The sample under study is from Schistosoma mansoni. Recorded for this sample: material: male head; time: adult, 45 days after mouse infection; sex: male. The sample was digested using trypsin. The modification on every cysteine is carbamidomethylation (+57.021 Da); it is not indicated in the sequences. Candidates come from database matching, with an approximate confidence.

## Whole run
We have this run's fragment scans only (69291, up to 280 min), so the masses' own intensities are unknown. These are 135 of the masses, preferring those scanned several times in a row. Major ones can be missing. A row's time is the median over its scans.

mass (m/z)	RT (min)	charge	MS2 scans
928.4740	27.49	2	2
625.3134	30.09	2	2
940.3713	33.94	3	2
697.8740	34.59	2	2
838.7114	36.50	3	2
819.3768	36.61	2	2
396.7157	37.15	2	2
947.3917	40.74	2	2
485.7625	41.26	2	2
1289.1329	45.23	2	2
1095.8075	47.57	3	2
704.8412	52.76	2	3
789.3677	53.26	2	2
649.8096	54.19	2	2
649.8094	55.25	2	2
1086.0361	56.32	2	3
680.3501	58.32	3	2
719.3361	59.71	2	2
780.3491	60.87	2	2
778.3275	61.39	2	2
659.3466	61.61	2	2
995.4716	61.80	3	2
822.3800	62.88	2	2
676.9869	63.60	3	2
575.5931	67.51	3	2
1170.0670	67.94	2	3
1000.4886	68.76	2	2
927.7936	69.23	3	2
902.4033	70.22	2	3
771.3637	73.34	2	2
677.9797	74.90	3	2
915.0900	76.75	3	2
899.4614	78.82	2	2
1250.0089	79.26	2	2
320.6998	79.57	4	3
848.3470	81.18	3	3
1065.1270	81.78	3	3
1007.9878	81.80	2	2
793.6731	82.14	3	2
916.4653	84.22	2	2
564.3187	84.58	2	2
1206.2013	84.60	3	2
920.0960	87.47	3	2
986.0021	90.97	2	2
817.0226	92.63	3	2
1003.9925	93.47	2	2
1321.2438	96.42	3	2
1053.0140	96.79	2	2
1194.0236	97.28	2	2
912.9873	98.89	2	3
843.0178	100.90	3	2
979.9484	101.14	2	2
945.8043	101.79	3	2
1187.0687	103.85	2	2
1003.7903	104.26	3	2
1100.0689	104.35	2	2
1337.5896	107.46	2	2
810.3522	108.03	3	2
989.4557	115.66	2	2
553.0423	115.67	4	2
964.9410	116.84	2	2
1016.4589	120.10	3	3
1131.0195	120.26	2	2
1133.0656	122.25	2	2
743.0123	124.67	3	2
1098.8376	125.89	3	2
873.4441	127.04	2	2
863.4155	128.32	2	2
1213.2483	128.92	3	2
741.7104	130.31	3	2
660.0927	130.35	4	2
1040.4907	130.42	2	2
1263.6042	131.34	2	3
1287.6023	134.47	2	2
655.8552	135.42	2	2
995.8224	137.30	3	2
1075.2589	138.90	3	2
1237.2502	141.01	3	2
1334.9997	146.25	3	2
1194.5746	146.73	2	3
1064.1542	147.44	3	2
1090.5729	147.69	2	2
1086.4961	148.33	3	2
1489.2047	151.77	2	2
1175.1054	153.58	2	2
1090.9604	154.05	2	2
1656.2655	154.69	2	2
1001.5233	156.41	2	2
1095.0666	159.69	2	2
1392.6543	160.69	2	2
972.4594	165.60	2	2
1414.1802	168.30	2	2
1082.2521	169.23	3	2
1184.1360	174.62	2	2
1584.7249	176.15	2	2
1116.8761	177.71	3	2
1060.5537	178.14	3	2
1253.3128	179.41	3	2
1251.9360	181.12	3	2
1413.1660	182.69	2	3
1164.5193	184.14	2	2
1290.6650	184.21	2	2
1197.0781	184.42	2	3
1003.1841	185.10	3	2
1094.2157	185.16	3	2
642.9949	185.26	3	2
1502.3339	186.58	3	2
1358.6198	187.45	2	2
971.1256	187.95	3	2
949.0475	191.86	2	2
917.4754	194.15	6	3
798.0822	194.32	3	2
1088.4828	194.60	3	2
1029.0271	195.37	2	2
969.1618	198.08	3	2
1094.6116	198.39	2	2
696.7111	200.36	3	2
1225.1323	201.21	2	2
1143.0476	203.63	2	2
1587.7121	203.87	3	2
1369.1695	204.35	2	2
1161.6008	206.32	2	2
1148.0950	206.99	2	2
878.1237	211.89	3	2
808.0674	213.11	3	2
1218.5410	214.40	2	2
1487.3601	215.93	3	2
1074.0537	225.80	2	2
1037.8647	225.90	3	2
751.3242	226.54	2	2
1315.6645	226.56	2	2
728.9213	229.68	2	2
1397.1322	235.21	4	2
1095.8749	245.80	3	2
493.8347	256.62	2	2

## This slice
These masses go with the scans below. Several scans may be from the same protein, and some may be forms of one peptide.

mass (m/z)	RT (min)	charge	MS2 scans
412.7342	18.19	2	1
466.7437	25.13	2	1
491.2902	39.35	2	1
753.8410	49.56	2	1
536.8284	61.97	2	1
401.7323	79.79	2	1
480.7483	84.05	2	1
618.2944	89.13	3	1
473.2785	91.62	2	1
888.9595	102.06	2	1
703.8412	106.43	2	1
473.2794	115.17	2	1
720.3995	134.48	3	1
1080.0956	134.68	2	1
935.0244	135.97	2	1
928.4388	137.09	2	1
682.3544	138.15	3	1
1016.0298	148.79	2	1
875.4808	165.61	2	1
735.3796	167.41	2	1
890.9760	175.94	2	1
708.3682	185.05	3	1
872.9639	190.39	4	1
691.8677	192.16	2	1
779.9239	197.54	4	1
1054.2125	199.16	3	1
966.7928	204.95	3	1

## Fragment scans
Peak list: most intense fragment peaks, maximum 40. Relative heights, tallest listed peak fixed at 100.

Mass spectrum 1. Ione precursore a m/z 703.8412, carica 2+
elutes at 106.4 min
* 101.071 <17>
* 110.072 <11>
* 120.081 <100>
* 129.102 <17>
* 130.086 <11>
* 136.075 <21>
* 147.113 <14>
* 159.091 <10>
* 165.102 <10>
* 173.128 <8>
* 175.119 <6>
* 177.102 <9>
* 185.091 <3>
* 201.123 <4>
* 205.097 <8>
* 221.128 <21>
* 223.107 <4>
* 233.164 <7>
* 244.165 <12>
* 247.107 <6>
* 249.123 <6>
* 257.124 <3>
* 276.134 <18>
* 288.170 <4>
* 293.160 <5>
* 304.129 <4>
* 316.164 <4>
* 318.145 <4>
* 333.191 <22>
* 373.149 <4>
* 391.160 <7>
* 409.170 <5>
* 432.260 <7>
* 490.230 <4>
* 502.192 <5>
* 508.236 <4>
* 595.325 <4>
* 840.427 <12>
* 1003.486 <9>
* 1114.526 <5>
Call: AGFQYSGTYVWK
P(correct): 99%
Other candidates: n/a
Annotated peaks: 147.113 [y(1)] | 333.191 [y(2)] | 432.260 [y(3)] | 595.325 [y(4)] | 840.427 [y(7)] | 1003.486 [y(8)] | 276.134 [b(3)] | 129.102 [y(1)-H2O] | 130.086 [y(1)-NH3] | 316.164 [y(2)-NH3] | 1114.526 [y(9)-NH3] | 101.071 [a(2)] | 177.102 [internal GF-CO] | 205.097 [internal GF] | 409.170 [internal YSGT] | 120.081 [imm(F)] | 136.075 [imm(Y)] | 159.091 [imm(W)]

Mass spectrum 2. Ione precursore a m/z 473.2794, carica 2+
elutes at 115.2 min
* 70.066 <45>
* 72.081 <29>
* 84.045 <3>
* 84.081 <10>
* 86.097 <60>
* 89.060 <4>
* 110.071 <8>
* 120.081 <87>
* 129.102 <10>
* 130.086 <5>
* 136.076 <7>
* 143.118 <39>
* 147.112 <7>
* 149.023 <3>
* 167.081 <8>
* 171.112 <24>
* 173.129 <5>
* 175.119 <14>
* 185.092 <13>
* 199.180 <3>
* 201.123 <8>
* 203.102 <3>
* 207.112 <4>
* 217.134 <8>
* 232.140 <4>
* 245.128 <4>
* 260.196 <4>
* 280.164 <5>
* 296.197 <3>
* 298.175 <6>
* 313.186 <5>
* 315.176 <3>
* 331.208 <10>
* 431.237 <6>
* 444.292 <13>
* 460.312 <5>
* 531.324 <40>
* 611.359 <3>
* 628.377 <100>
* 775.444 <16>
Call: KQGVKSGNK
P(correct): 40%
Other candidates: n/a
Annotated peaks: 147.112 [y(1)] | 628.377 [b(6)] | 129.102 [y(1)-H2O] | 130.086 [y(1)-NH3] | 611.359 [b(6)-NH3] | 72.081 [imm(V)] | 84.045 [imm(Q-NH3)] | 84.081 [imm(K-NH3)]

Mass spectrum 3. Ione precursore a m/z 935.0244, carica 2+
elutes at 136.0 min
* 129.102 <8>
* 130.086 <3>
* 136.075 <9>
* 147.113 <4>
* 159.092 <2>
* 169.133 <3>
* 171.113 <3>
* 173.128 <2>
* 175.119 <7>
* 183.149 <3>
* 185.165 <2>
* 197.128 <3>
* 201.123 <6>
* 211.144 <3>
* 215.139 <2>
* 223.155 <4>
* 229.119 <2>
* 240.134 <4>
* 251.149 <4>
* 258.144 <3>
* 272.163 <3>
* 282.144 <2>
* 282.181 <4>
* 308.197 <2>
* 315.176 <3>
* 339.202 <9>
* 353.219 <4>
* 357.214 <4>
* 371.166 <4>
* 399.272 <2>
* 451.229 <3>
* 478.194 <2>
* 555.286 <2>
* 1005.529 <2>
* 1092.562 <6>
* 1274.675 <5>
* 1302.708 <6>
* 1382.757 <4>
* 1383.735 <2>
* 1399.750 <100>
Call: IGISVPPLSASQLASSSVR
P(correct): 85%
Other candidates: n/a
Annotated peaks: 175.119 [y(1)] | 1005.529 [y(10)] | 1092.562 [y(11)] | 1302.708 [y(13)] | 1399.750 [y(14)] | 171.113 [b(2)] | 353.219 [b(4)-H2O] | 169.133 [internal VP-CO] | 173.128 [internal IS-CO] | 183.149 [internal PL-CO] | 197.128 [internal VP] | 201.123 [internal IS] | 211.144 [internal PL] | 240.134 [internal GIS-H2O] | 258.144 [internal GIS] | 272.163 [internal LSA] | 308.197 [internal PPL] | 357.214 [internal GISV]

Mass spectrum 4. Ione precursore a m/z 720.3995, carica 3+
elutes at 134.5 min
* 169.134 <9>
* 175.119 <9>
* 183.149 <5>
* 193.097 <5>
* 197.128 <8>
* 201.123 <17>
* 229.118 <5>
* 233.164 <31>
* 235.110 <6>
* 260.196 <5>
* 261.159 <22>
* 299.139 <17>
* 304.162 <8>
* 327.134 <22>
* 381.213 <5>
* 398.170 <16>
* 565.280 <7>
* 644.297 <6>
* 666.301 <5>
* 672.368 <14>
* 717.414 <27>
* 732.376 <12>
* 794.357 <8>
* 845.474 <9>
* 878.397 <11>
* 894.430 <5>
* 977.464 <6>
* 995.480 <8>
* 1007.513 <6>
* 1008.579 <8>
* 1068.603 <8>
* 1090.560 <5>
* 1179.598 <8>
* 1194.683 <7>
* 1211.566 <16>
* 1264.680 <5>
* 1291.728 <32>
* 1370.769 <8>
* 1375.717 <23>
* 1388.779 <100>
Call: IFYYAIPPSVYKPVSSSIK
P(correct): 90%
Other candidates: n/a
Annotated peaks: 260.196 [y(2)] | 717.414 [y(7)] | 1008.579 [y(9)] | 1194.683 [y(11)] | 1291.728 [y(12)] | 1388.779 [y(13)] | 261.159 [b(2)] | 1370.769 [y(13)-H2O] | 233.164 [a(2)] | 169.134 [internal PV-CO] | 197.128 [internal PV] | 201.123 [internal SI] | 235.110 [internal YA] | 299.139 [internal YY-CO] | 327.134 [internal YY] | 381.213 [internal PPSV] | 398.170 [internal YYA] | 672.368 [internal PPSVYK]

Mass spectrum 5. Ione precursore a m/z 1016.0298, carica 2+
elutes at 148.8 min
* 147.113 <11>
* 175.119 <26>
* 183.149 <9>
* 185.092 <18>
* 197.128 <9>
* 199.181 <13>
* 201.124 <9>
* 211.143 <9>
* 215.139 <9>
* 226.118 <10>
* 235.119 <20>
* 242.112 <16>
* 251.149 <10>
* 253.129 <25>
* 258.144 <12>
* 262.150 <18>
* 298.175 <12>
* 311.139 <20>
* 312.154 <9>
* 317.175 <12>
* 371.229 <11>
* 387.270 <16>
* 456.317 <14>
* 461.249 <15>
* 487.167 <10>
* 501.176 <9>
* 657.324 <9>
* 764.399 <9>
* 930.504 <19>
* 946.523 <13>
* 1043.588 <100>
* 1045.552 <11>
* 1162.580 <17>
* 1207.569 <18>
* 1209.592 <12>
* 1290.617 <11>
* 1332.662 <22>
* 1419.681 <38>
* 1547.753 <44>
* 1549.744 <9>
Call: LISGIGASCEPPLYADIVR
P(correct): 90%
Other candidates: n/a
Annotated peaks: 175.119 [y(1)] | 387.270 [y(3)] | 1043.588 [y(9)] | 1332.662 [y(11)] | 1419.681 [y(12)] | 1547.753 [y(14)] | 371.229 [b(4)] | 199.181 [a(2)] | 183.149 [internal PL-CO] | 201.124 [internal IS] | 211.143 [internal PL] | 258.144 [internal ISG] | 657.324 [internal PPLYAD]

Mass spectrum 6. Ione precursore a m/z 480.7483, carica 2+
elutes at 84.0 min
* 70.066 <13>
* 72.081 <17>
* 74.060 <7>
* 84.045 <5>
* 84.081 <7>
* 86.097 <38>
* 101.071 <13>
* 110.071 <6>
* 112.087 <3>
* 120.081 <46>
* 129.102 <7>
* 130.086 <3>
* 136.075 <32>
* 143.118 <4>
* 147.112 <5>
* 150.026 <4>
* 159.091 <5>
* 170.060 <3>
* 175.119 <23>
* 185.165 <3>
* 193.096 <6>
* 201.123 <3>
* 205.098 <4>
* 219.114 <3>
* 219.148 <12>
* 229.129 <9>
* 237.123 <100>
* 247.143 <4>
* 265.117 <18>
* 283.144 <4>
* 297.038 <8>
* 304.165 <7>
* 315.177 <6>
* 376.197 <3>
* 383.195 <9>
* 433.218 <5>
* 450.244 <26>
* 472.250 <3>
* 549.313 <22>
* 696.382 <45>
Call: TYFVGFAR
P(correct): 99%
Other candidates: n/a
Annotated peaks: 175.119 [y(1)] | 450.244 [y(4)] | 549.313 [y(5)] | 696.382 [y(6)] | 265.117 [b(2)] | 229.129 [y(2)-NH3] | 376.197 [y(3)-NH3] | 433.218 [y(4)-NH3] | 74.060 [a(1)] | 237.123 [a(2)] | 205.098 [internal GF] | 219.114 [internal FA] | 219.148 [internal FV-CO] | 247.143 [internal FV] | 304.165 [internal FVG] | 72.081 [imm(V)] | 112.087 [imm(R-NH3)] | 120.081 [imm(F)] | 136.075 [imm(Y)]

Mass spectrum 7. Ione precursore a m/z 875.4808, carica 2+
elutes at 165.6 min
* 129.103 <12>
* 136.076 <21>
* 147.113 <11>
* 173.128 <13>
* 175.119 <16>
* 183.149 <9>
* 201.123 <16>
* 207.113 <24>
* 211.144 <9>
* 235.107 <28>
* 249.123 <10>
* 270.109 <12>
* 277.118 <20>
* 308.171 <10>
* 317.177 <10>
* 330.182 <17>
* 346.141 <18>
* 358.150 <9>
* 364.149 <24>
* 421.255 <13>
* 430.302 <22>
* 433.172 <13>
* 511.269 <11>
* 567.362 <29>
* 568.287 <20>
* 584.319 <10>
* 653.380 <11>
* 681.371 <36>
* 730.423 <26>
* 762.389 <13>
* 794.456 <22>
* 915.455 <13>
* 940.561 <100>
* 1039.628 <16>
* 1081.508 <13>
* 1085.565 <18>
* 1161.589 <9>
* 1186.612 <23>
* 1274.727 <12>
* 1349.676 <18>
Call: ISFESFVPIYHGLLK
P(correct): 99%
Other candidates: n/a
Annotated peaks: 147.113 [y(1)] | 430.302 [y(4)] | 567.362 [y(5)] | 730.423 [y(6)] | 940.561 [y(8)] | 1039.628 [y(9)] | 201.123 [b(2)] | 129.103 [y(1)-H2O] | 330.182 [b(3)-H2O] | 173.128 [a(2)] | 308.171 [internal HGL] | 346.141 [internal SFE-H2O] | 358.150 [internal YHG] | 364.149 [internal SFE] | 421.255 [internal HGLL] | 511.269 [internal PIYH] | 568.287 [internal PIYHG] | 681.371 [internal PIYHGL] | 136.076 [imm(Y)]
Probably co-isolated: EASIYTGITLSEYFR/2 at m/z 875.44, with 175.119 [y(1)] | 915.455 [y(7)] | 1085.565 [y(9)] | 1186.612 [y(10)] | 1349.676 [y(11)]

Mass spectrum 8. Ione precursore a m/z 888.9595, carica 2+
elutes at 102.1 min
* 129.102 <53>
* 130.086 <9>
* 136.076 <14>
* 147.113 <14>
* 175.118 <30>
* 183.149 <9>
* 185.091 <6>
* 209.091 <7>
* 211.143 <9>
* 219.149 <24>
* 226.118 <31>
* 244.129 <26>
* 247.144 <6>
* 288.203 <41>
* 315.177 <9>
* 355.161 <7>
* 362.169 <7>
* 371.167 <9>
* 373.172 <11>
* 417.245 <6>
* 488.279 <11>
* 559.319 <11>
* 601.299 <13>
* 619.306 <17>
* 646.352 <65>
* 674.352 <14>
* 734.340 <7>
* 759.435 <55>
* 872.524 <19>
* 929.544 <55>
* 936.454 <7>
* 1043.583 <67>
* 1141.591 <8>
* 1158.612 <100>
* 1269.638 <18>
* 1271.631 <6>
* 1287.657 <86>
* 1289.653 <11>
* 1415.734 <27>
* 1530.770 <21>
Call: VFDKEDNGLISAAELR
P(correct): 99%
Other candidates: n/a
Annotated peaks: 175.118 [y(1)] | 288.203 [y(2)] | 417.245 [y(3)] | 488.279 [y(4)] | 559.319 [y(5)] | 646.352 [y(6)] | 759.435 [y(7)] | 872.524 [y(8)] | 929.544 [y(9)] | 1043.583 [y(10)] | 1158.612 [y(11)] | 1287.657 [y(12)] | 1415.734 [y(13)] | 1530.770 [y(14)] | 247.144 [b(2)] | 362.169 [b(3)] | 619.306 [b(5)] | 734.340 [b(6)] | 1289.653 [b(12)] | 1141.591 [y(11)-NH3] | 1269.638 [y(12)-H2O] | 601.299 [b(5)-H2O] | 1271.631 [b(12)-H2O] | 219.149 [a(2)] | 244.129 [internal DK] | 355.161 [internal DKE-H2O] | 373.172 [internal DKE]

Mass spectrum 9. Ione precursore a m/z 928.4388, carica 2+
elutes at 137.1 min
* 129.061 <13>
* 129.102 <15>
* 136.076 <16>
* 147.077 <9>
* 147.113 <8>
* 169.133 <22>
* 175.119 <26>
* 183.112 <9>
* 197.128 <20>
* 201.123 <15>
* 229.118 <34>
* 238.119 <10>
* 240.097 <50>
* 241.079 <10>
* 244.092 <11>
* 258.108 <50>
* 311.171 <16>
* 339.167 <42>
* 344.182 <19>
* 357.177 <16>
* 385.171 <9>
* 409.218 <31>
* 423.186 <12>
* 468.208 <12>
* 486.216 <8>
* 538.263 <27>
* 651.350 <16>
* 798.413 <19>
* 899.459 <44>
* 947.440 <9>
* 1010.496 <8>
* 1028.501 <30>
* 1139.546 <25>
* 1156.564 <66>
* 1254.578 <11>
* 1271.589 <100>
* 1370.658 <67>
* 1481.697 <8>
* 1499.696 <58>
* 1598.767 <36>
Call: EQVEVDQETFIESFR
P(correct): 99%
Other candidates: n/a
Annotated peaks: 175.119 [y(1)] | 409.218 [y(3)] | 538.263 [y(4)] | 651.350 [y(5)] | 798.413 [y(6)] | 899.459 [y(7)] | 1028.501 [y(8)] | 1156.564 [y(9)] | 1271.589 [y(10)] | 1370.658 [y(11)] | 1499.696 [y(12)] | 1598.767 [y(13)] | 258.108 [b(2)] | 357.177 [b(3)] | 486.216 [b(4)] | 1010.496 [y(8)-H2O] | 1481.697 [y(12)-H2O] | 240.097 [b(2)-H2O] | 241.079 [b(2)-NH3] | 339.167 [b(3)-H2O] | 468.208 [b(4)-H2O] | 201.123 [internal VE-CO] | 229.118 [internal VE] | 244.092 [internal DQ]

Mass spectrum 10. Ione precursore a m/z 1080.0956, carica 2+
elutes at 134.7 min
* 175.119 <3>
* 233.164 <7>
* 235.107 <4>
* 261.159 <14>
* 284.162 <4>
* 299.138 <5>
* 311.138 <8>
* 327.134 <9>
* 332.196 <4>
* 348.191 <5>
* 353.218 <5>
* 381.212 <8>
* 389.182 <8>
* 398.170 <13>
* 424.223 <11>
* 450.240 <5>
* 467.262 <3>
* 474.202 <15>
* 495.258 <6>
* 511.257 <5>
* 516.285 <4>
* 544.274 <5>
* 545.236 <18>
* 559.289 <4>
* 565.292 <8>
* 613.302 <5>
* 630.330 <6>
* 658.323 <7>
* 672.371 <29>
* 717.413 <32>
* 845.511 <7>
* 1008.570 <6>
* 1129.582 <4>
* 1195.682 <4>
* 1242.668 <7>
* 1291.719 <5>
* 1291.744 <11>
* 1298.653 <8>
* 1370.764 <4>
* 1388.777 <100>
Same neutral mass as scan 4, in a different charge state and at about the same time. Recurring here: that scan's b(2), y(7), y(9), y(12) and y(13).
Call: IFYYAIPPSVYKPVSSSIK
P(correct): 90%
Other candidates: n/a
Annotated peaks: 717.413 [y(7)] | 845.511 [y(8)] | 1008.570 [y(9)] | 1291.719 [y(12)] | 1388.777 [y(13)] | 261.159 [b(2)] | 424.223 [b(3)] | 658.323 [b(5)] | 1370.764 [y(13)-H2O] | 233.164 [a(2)] | 630.330 [a(5)] | 235.107 [internal YA] | 284.162 [internal PSV] | 299.138 [internal YY-CO] | 311.138 [internal FY] | 327.134 [internal YY] | 348.191 [internal YAI] | 381.212 [internal PPSV] | 398.170 [internal YYA] | 474.202 [internal FYY] | 511.257 [internal YYAI] | 544.274 [internal PPSVY] | 545.236 [internal FYYA] | 672.371 [internal PPSVYK]

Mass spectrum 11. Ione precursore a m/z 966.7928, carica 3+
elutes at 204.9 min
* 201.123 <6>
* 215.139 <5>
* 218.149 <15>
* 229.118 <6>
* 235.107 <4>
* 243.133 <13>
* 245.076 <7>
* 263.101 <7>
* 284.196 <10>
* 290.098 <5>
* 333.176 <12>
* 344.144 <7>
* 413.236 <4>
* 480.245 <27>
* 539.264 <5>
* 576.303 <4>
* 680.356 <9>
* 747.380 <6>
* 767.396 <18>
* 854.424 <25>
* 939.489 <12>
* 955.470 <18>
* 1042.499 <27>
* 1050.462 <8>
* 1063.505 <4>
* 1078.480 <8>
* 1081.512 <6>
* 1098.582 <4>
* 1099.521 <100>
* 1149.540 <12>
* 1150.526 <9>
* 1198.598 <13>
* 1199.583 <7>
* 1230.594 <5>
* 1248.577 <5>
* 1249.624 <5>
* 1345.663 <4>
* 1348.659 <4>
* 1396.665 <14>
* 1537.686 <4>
Call: no confident match

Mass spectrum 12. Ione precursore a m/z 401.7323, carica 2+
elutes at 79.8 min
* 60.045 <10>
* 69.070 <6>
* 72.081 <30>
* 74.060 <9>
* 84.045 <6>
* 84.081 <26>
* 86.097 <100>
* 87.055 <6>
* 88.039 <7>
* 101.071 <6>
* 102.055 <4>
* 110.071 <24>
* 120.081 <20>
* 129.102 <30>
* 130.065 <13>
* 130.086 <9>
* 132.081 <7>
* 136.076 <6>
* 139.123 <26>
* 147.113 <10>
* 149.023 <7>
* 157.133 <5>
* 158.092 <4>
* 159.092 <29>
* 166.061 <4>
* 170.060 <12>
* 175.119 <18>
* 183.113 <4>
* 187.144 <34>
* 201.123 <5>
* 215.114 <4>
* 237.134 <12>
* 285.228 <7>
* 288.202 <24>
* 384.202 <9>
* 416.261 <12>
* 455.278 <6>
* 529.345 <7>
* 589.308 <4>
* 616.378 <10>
Call: WSIAIGR
P(correct): 98%
Other candidates: n/a
Annotated peaks: 175.119 [y(1)] | 416.261 [y(4)] | 529.345 [y(5)] | 616.378 [y(6)] | 158.092 [y(1)-NH3] | 215.114 [y(2)-NH3] | 60.045 [imm(S)] | 86.097 [imm(L/I)] | 159.092 [imm(W)]

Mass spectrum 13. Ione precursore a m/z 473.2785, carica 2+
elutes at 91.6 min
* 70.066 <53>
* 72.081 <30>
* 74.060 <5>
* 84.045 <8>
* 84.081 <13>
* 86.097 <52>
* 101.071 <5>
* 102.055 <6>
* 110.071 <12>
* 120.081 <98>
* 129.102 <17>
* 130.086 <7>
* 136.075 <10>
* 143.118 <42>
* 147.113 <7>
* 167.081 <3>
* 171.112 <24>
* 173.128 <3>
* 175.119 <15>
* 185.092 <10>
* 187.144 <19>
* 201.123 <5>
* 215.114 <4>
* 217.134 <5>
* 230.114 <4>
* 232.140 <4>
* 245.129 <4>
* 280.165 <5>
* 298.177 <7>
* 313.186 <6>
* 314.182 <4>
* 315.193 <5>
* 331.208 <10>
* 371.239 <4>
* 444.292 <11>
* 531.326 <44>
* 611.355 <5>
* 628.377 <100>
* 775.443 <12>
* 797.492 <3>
Call: KQGVKSGNK
P(correct): 45%
Other candidates: n/a
Annotated peaks: 147.113 [y(1)] | 314.182 [b(3)] | 628.377 [b(6)] | 129.102 [y(1)-H2O] | 130.086 [y(1)-NH3] | 611.355 [b(6)-NH3] | 72.081 [imm(V)] | 84.045 [imm(Q-NH3)] | 84.081 [imm(K-NH3)] | 101.071 [imm(Q)]

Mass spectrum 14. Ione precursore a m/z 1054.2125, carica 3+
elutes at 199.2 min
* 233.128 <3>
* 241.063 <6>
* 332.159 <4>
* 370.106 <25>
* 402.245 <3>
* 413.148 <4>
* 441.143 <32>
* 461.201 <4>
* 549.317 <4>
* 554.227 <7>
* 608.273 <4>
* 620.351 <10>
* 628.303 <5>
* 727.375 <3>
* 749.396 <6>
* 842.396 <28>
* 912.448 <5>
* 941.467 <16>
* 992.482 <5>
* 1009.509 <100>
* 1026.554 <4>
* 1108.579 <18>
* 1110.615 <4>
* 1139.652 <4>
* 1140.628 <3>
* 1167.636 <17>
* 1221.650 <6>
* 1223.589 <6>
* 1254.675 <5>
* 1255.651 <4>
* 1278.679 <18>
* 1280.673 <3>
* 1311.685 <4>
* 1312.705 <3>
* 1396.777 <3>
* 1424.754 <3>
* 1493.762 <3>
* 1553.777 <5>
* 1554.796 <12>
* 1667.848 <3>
Call: LRDNEVDVLLSGLENSQGLVPYEAFVQR
P(correct): 99%
Other candidates: n/a
Annotated peaks: 402.245 [y(3)] | 549.317 [y(4)] | 620.351 [y(5)] | 749.396 [y(6)] | 912.448 [y(7)] | 1009.509 [y(8)] | 1108.579 [y(9)] | 1221.650 [y(10)] | 1278.679 [y(11)] | 1493.762 [y(13)] | 628.303 [b(5)] | 727.375 [b(6)] | 842.396 [b(7)] | 941.467 [b(8)] | 1167.636 [b(10)] | 1254.675 [b(11)] | 1311.685 [b(12)] | 1424.754 [b(13)] | 1667.848 [b(15)] | 992.482 [y(8)-NH3] | 1396.777 [a(13)] | 461.201 [internal PYEA] | 608.273 [internal PYEAF]

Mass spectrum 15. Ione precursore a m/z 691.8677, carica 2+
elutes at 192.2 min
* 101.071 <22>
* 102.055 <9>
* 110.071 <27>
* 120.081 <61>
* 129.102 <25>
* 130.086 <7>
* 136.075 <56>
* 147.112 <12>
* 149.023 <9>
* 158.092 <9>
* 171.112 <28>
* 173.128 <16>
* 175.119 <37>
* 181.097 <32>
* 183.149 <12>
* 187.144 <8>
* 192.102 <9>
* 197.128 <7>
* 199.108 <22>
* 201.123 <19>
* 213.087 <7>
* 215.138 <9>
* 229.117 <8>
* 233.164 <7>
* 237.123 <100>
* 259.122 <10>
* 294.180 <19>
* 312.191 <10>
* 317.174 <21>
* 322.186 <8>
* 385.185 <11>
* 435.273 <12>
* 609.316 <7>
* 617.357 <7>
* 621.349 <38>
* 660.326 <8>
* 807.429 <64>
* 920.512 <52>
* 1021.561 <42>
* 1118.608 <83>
Call: TYPTLWWLFR
P(correct): 99%
Other candidates: n/a
Annotated peaks: 175.119 [y(1)] | 322.186 [y(2)] | 435.273 [y(3)] | 621.349 [y(4)] | 807.429 [y(5)] | 920.512 [y(6)] | 1021.561 [y(7)] | 1118.608 [y(8)] | 158.092 [y(1)-NH3] | 237.123 [a(2)] | 171.112 [internal PT-CO] | 181.097 [internal PT-H2O] | 187.144 [internal TL-CO] | 197.128 [internal TL-H2O] | 199.108 [internal PT] | 215.138 [internal TL] | 294.180 [internal PTL-H2O] | 312.191 [internal PTL] | 120.081 [imm(F)] | 136.075 [imm(Y)]

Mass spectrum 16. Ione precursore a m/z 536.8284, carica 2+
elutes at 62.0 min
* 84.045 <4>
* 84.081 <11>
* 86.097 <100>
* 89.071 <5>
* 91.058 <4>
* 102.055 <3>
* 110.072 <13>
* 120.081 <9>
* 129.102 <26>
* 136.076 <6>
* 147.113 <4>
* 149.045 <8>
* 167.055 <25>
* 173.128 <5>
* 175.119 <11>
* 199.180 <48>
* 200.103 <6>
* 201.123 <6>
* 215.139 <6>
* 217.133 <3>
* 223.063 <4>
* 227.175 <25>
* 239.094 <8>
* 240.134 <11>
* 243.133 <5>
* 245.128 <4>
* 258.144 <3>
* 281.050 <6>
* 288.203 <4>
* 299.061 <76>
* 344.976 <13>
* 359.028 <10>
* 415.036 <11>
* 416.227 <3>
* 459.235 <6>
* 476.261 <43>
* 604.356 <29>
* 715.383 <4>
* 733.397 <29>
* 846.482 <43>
Call: LIIEKPFGR
P(correct): 99%
Other candidates: n/a
Annotated peaks: 175.119 [y(1)] | 476.261 [y(4)] | 604.356 [y(5)] | 733.397 [y(6)] | 846.482 [y(7)] | 227.175 [b(2)] | 459.235 [y(4)-NH3] | 715.383 [y(6)-H2O] | 199.180 [a(2)] | 215.139 [internal IE-CO] | 217.133 [internal PF-CO] | 240.134 [internal EK-H2O] | 243.133 [internal IE] | 245.128 [internal PF] | 258.144 [internal EK] | 84.045 [imm(E-H2O)] | 84.081 [imm(K-NH3)] | 86.097 [imm(L/I)] | 102.055 [imm(E)] | 120.081 [imm(F)]

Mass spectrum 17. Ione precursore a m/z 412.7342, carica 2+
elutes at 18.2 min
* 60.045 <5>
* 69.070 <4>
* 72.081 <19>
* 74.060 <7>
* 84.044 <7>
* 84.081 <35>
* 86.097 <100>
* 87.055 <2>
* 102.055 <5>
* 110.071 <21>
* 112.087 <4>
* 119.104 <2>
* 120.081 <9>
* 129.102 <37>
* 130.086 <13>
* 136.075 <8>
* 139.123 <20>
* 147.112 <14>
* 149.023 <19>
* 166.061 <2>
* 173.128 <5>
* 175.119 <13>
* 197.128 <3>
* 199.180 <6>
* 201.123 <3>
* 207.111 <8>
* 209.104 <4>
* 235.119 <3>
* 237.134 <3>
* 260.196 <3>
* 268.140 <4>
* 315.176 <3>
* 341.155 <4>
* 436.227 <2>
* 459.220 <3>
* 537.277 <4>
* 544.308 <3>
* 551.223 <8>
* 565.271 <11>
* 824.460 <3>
Call: [Gln->pyro-Glu]-QRPAEIK
P(correct): 60%
Other candidates: n/a
Annotated peaks: 147.112 [y(1)] | 260.196 [y(2)] | 268.140 [b(2)] | 436.227 [b(4)] | 565.271 [b(5)] | 129.102 [y(1)-H2O] | 130.086 [y(1)-NH3] | 84.044 [a(1)] | 537.277 [a(5)] | 824.460 [parent] | 84.081 [imm(K-NH3)] | 86.097 [imm(L/I)] | 102.055 [imm(E)] | 112.087 [imm(R-NH3)]

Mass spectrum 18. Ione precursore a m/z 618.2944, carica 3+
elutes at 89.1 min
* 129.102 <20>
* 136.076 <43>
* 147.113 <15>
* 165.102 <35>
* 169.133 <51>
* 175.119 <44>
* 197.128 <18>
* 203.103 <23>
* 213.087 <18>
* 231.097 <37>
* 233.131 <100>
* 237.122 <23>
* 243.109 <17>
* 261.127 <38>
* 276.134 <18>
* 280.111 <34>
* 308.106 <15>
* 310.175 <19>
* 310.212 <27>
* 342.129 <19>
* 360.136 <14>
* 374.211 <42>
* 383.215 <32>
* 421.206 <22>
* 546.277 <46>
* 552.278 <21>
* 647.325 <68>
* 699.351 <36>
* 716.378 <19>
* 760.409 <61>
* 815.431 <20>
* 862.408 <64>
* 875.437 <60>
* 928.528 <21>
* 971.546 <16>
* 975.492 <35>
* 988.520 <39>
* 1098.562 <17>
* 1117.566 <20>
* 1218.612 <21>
Call: FQTEETELDLTYAHR
P(correct): 99%
Other candidates: n/a
Annotated peaks: 175.119 [y(1)] | 383.215 [y(3)] | 546.277 [y(4)] | 647.325 [y(5)] | 760.409 [y(6)] | 875.437 [y(7)] | 988.520 [y(8)] | 1117.566 [y(9)] | 1218.612 [y(10)] | 276.134 [b(2)] | 136.076 [imm(Y)]

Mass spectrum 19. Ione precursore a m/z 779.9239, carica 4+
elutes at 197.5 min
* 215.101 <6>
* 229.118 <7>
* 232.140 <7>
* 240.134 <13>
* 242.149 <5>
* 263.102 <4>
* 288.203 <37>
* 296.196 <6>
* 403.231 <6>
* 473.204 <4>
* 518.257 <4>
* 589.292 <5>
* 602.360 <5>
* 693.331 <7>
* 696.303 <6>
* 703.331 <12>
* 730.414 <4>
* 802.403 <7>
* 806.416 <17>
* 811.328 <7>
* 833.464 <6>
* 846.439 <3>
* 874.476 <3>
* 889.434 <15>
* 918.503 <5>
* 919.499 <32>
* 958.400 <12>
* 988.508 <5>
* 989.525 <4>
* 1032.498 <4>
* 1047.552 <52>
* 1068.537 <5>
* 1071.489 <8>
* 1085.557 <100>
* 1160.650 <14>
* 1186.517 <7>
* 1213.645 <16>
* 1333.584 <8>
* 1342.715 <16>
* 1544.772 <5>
Call: DVVQNHLIQILSLVAMEKPVSVNADDIR
P(correct): 99%
Other candidates: n/a
Annotated peaks: 288.203 [y(2)] | 403.231 [y(3)] | 518.257 [y(4)] | 589.292 [y(5)] | 703.331 [y(6)] | 802.403 [y(7)] | 889.434 [y(8)] | 988.508 [y(9)] | 1085.557 [y(10)] | 1213.645 [y(11)] | 1342.715 [y(12)] | 1544.772 [y(14)] | 215.101 [b(2)] | 693.331 [b(6)] | 806.416 [b(7)] | 919.499 [b(8)] | 1047.552 [b(9)] | 1160.650 [b(10)] | 1068.537 [y(10)-NH3] | 229.118 [internal DI] | 242.149 [internal IQ]

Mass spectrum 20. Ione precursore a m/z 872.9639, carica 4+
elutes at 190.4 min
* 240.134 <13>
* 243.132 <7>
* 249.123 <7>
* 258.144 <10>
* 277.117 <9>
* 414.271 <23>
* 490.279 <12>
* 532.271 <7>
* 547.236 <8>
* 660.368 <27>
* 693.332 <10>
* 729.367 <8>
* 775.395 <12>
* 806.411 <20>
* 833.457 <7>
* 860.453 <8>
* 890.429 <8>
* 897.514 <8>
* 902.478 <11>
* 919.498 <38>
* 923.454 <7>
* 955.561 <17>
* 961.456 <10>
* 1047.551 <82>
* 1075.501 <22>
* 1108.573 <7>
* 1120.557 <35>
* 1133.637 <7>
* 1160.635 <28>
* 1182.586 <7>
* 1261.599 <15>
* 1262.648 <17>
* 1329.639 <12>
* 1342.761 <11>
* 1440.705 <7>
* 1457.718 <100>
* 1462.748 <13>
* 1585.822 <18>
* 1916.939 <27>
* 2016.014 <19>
Relative to scan 19, this peptide measures about 372.16 Da heavier. Shared peaks include scan 19's b(6), b(7), b(8), b(9) and b(10). Shifted by that mass: scan 19's y(2) to 660.368 (y(5) here), y(3) to 775.395 (y(6) here), y(4) to 890.429 (y(7) here), y(5) to 961.456 (y(8) here), y(6) to 1075.501 (y(9) here).
Call: DVVQNHLIQILSLVAMEKPVSVNADDIRDEK
P(correct): 99%
Other candidates: n/a
Annotated peaks: 660.368 [y(5)] | 775.395 [y(6)] | 890.429 [y(7)] | 961.456 [y(8)] | 1075.501 [y(9)] | 1261.599 [y(11)] | 1457.718 [y(13)] | 729.367 [y(13)++] | 1585.822 [y(14)] | 923.454 [y(16)++] | 1916.939 [y(17)] | 2016.014 [y(18)] | 1108.573 [y(20)++] | 693.332 [b(6)] | 806.411 [b(7)] | 919.498 [b(8)] | 1047.551 [b(9)] | 1160.635 [b(10)] | 258.144 [y(2)-H2O] | 1440.705 [y(13)-NH3] | 902.478 [b(8)-NH3] | 1342.761 [b(12)-H2O]

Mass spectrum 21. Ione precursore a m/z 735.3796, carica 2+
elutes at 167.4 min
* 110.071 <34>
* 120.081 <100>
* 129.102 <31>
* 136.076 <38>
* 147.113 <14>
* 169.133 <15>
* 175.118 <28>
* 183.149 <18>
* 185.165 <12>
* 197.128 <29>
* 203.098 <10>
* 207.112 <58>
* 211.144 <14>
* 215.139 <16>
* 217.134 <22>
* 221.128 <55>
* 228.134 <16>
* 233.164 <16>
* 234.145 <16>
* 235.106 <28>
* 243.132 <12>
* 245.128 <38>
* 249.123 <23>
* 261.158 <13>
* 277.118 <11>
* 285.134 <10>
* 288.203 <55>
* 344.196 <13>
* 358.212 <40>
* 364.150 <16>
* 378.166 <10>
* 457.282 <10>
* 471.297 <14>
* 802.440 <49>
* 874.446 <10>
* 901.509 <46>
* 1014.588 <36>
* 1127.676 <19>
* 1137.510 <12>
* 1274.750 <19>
Call: TFELLNEFIESK
P(correct): 90%
Other candidates: n/a
Annotated peaks: 147.113 [y(1)] | 234.145 [y(2)] | 249.123 [b(2)] | 378.166 [b(3)] | 129.102 [y(1)-H2O] | 221.128 [a(2)] | 120.081 [imm(F)]

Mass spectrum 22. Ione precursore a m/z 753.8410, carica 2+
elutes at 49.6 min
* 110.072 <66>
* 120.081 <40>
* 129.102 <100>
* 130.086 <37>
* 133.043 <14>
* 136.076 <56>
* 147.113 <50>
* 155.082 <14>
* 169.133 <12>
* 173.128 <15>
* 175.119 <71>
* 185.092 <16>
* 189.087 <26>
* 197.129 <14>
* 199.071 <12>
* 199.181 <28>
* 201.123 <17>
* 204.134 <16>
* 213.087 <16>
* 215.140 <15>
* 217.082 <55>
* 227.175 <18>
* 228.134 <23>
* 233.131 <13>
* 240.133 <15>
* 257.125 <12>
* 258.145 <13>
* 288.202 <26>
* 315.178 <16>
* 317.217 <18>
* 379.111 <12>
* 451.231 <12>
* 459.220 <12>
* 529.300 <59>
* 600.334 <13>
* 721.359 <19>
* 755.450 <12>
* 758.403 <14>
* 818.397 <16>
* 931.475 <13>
Call: SEVSCDASAAPDLGK
P(correct): 99%
Other candidates: n/a
Annotated peaks: 147.113 [y(1)] | 204.134 [y(2)] | 317.217 [y(3)] | 529.300 [y(5)] | 600.334 [y(6)] | 758.403 [y(8)] | 217.082 [b(2)] | 129.102 [y(1)-H2O] | 130.086 [y(1)-NH3] | 199.071 [b(2)-H2O] | 189.087 [a(2)] | 240.133 [internal AAP] | 133.043 [imm(C(cam))]

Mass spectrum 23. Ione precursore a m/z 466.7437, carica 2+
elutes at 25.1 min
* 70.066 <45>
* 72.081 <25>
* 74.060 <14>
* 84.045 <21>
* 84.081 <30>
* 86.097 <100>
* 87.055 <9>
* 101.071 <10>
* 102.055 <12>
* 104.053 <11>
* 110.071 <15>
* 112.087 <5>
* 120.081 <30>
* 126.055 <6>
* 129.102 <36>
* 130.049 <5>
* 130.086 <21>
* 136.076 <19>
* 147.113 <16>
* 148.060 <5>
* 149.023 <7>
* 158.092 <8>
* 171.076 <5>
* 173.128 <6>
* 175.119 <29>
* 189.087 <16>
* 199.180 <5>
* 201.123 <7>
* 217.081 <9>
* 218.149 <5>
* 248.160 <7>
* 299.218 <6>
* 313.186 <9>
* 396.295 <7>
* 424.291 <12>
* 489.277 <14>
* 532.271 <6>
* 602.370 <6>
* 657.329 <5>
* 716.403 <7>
Call: SENLSINR
P(correct): 99%
Other candidates: n/a
Annotated peaks: 175.119 [y(1)] | 489.277 [y(4)] | 716.403 [y(6)] | 217.081 [b(2)] | 158.092 [y(1)-NH3] | 189.087 [a(2)] | 84.045 [imm(E-H2O)] | 86.097 [imm(L/I)] | 87.055 [imm(N)] | 102.055 [imm(E)] | 112.087 [imm(R-NH3)]

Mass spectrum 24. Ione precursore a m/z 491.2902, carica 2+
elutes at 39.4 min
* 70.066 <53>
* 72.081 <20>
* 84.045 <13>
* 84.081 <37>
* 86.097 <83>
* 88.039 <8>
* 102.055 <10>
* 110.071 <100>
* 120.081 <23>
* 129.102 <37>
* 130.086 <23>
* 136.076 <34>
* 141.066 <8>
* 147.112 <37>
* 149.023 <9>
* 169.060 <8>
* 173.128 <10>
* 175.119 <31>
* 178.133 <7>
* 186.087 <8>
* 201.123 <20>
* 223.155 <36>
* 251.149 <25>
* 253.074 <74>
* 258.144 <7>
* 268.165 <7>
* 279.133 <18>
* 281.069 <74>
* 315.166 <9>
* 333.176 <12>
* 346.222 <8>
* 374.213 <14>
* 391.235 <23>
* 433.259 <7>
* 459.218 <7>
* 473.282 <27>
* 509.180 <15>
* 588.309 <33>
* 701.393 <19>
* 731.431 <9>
Call: HLLTALGEK
P(correct): 90%
Other candidates: n/a
Annotated peaks: 147.112 [y(1)] | 333.176 [y(3)] | 731.431 [y(7)] | 251.149 [b(2)] | 129.102 [y(1)-H2O] | 130.086 [y(1)-NH3] | 258.144 [y(2)-H2O] | 315.166 [y(3)-H2O] | 346.222 [b(3)-H2O] | 223.155 [a(2)] | 84.045 [imm(E-H2O)] | 84.081 [imm(K-NH3)] | 86.097 [imm(L/I)] | 102.055 [imm(E)] | 110.071 [imm(H)]

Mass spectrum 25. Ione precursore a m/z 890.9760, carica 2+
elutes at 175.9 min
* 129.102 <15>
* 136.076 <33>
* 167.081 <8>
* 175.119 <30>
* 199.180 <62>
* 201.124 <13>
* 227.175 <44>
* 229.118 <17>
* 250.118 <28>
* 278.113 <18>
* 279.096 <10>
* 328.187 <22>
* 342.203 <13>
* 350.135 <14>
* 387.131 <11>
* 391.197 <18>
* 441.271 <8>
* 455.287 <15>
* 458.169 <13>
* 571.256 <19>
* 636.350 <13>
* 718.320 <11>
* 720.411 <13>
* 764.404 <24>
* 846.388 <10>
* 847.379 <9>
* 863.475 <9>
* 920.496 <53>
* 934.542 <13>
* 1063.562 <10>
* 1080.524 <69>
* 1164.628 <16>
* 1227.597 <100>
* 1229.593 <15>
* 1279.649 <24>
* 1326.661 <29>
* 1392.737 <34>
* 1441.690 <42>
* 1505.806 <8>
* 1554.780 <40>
Call: LILDVFCGVQTNFVR
P(correct): 99%
Other candidates: n/a
Annotated peaks: 175.119 [y(1)] | 636.350 [y(5)] | 764.404 [y(6)] | 863.475 [y(7)] | 920.496 [y(8)] | 1080.524 [y(9)] | 1227.597 [y(10)] | 1326.661 [y(11)] | 1441.690 [y(12)] | 1554.780 [y(13)] | 227.175 [b(2)] | 455.287 [b(4)] | 199.180 [a(2)] | 201.124 [internal LD-CO] | 229.118 [internal LD] | 328.187 [internal LDV] | 342.203 [internal ILD] | 441.271 [internal ILDV]

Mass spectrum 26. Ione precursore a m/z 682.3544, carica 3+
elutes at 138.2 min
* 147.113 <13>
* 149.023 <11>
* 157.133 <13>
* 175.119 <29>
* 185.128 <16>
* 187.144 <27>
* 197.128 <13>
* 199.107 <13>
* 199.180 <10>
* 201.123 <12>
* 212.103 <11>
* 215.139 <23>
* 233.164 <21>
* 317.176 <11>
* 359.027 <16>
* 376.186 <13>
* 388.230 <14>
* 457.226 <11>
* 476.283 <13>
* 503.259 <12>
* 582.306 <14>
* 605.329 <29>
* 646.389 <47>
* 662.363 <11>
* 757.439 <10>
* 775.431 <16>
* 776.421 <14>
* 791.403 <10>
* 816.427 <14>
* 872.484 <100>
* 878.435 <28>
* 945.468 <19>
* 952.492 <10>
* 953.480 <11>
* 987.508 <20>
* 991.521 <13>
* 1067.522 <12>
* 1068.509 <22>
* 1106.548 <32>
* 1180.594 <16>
Call: KTFLDPNEIDPEGLTSLR
P(correct): 90%
Other candidates: n/a
Annotated peaks: 175.119 [y(1)] | 476.283 [y(4)] | 646.389 [y(6)] | 775.431 [y(7)] | 872.484 [y(8)] | 987.508 [y(9)] | 605.329 [b(5)] | 816.427 [b(7)] | 945.468 [b(8)] | 376.186 [internal FLD]

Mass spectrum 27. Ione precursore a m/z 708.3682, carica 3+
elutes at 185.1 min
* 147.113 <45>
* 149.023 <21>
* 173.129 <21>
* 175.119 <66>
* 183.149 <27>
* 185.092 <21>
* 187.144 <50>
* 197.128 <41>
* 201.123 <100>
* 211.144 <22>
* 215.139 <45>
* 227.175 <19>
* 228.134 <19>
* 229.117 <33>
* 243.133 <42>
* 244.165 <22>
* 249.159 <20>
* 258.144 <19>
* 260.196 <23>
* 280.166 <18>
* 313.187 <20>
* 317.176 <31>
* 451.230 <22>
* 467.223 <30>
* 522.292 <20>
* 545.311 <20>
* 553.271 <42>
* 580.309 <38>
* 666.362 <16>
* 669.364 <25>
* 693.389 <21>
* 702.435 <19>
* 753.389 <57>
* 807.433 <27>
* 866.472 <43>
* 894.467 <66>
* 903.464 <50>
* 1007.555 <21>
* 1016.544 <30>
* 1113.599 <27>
Call: unidentified
A peptide near this m/z would explain some peaks: TIKPQTITTMLSNLLYER/3 at m/z 708.06, with 175.119 [y(1)] | 215.139 [b(2)] | 467.223 [y(3)] | 580.309 [y(4)] | 693.389 [y(5)] | 807.433 [y(6)] | 894.467 [y(7)] | 1007.555 [y(8)]

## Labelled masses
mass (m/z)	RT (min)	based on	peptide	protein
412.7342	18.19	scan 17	[Gln->pyro-Glu]-QRPAEIK (uncertain)	KRT14 of Homo sapiens (or a close relative), a contaminant, if the peptide is right
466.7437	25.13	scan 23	SENLSINR	Transmembrane protein 65 (G4VPQ7)
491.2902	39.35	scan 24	HLLTALGEK	Essential myosin light chain (Q26572)
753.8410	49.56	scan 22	SEVSCDASAAPDLGK	Putative drug transporter (A0A3Q0KMY9)
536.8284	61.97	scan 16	LIIEKPFGR	Glucose-6-phosphate 1-dehydrogenase (A0A5K4F9P4)
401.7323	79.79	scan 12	WSIAIGR	Transmembrane protein 65 (G4VPQ7)
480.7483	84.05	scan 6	TYFVGFAR	Glucose-6-phosphate 1-dehydrogenase (A0A5K4F9P4)
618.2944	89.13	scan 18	FQTEETELDLTYAHR	Glucose-6-phosphate 1-dehydrogenase (A0A5K4F9P4)
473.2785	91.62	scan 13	KQGVKSGNK (only a guess)	CULT domain-containing protein (G4VA58), if the peptide is right
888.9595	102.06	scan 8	VFDKEDNGLISAAELR	Essential myosin light chain (Q26572)
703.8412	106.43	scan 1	AGFQYSGTYVWK	Glucose-6-phosphate 1-dehydrogenase (A0A5K4F9P4)
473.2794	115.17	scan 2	KQGVKSGNK (only a guess)	CULT domain-containing protein (G4VA58), if the peptide is right
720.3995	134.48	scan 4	IFYYAIPPSVYKPVSSSIK	Glucose-6-phosphate 1-dehydrogenase (A0A5K4F9P4)
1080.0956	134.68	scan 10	IFYYAIPPSVYKPVSSSIK	Glucose-6-phosphate 1-dehydrogenase (A0A5K4F9P4)
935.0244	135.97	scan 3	IGISVPPLSASQLASSSVR	Transmembrane protein 65 (G4VPQ7)
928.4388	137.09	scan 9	EQVEVDQETFIESFR	Essential myosin light chain (Q26572)
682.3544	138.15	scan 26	KTFLDPNEIDPEGLTSLR	Prolyl endopeptidase (W8GKU3)
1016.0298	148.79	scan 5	LISGIGASCEPPLYADIVR	Putative drug transporter (A0A3Q0KMY9)
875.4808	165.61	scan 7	ISFESFVPIYHGLLK	Essential myosin light chain (Q26572)
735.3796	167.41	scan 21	TFELLNEFIESK	Glucose-6-phosphate 1-dehydrogenase (A0A5K4F9P4)
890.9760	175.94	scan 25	LILDVFCGVQTNFVR	Glucose-6-phosphate 1-dehydrogenase (A0A5K4F9P4)
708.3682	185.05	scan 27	unlabelled	-
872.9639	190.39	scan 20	DVVQNHLIQILSLVAMEKPVSVNADDIRDEK	Glucose-6-phosphate 1-dehydrogenase (A0A5K4F9P4)
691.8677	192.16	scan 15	TYPTLWWLFR	Glucose-6-phosphate 1-dehydrogenase (A0A5K4F9P4)
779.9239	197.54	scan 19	DVVQNHLIQILSLVAMEKPVSVNADDIR	Glucose-6-phosphate 1-dehydrogenase (A0A5K4F9P4)
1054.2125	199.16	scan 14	LRDNEVDVLLSGLENSQGLVPYEAFVQR	Essential myosin light chain (Q26572)
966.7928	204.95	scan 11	unlabelled	-

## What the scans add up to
- Scans 1, 4, 6, 10, 15, 16, 18, 19, 20, 21 and 25: 10 peptides of Glucose-6-phosphate 1-dehydrogenase (A0A5K4F9P4). These scans cover residues 44-53, 61-68, 113-124, 132-150, 164-172, 255-285, 413-427, 440-454 and 500-511 of its 513 residues.
- Scans 3, 12 and 23: 3 peptides of Transmembrane protein 65 (G4VPQ7). These scans cover residues 37-44 and 158-183 of its 203 residues.
- Scans 5 and 22: 2 peptides of Putative drug transporter (A0A3Q0KMY9). These scans cover residues 18-32 and 182-200 of its 540 residues.
- Scans 7, 8, 9, 14 and 24: 5 peptides of Essential myosin light chain (Q26572). These scans cover residues 61-143 of its 146 residues.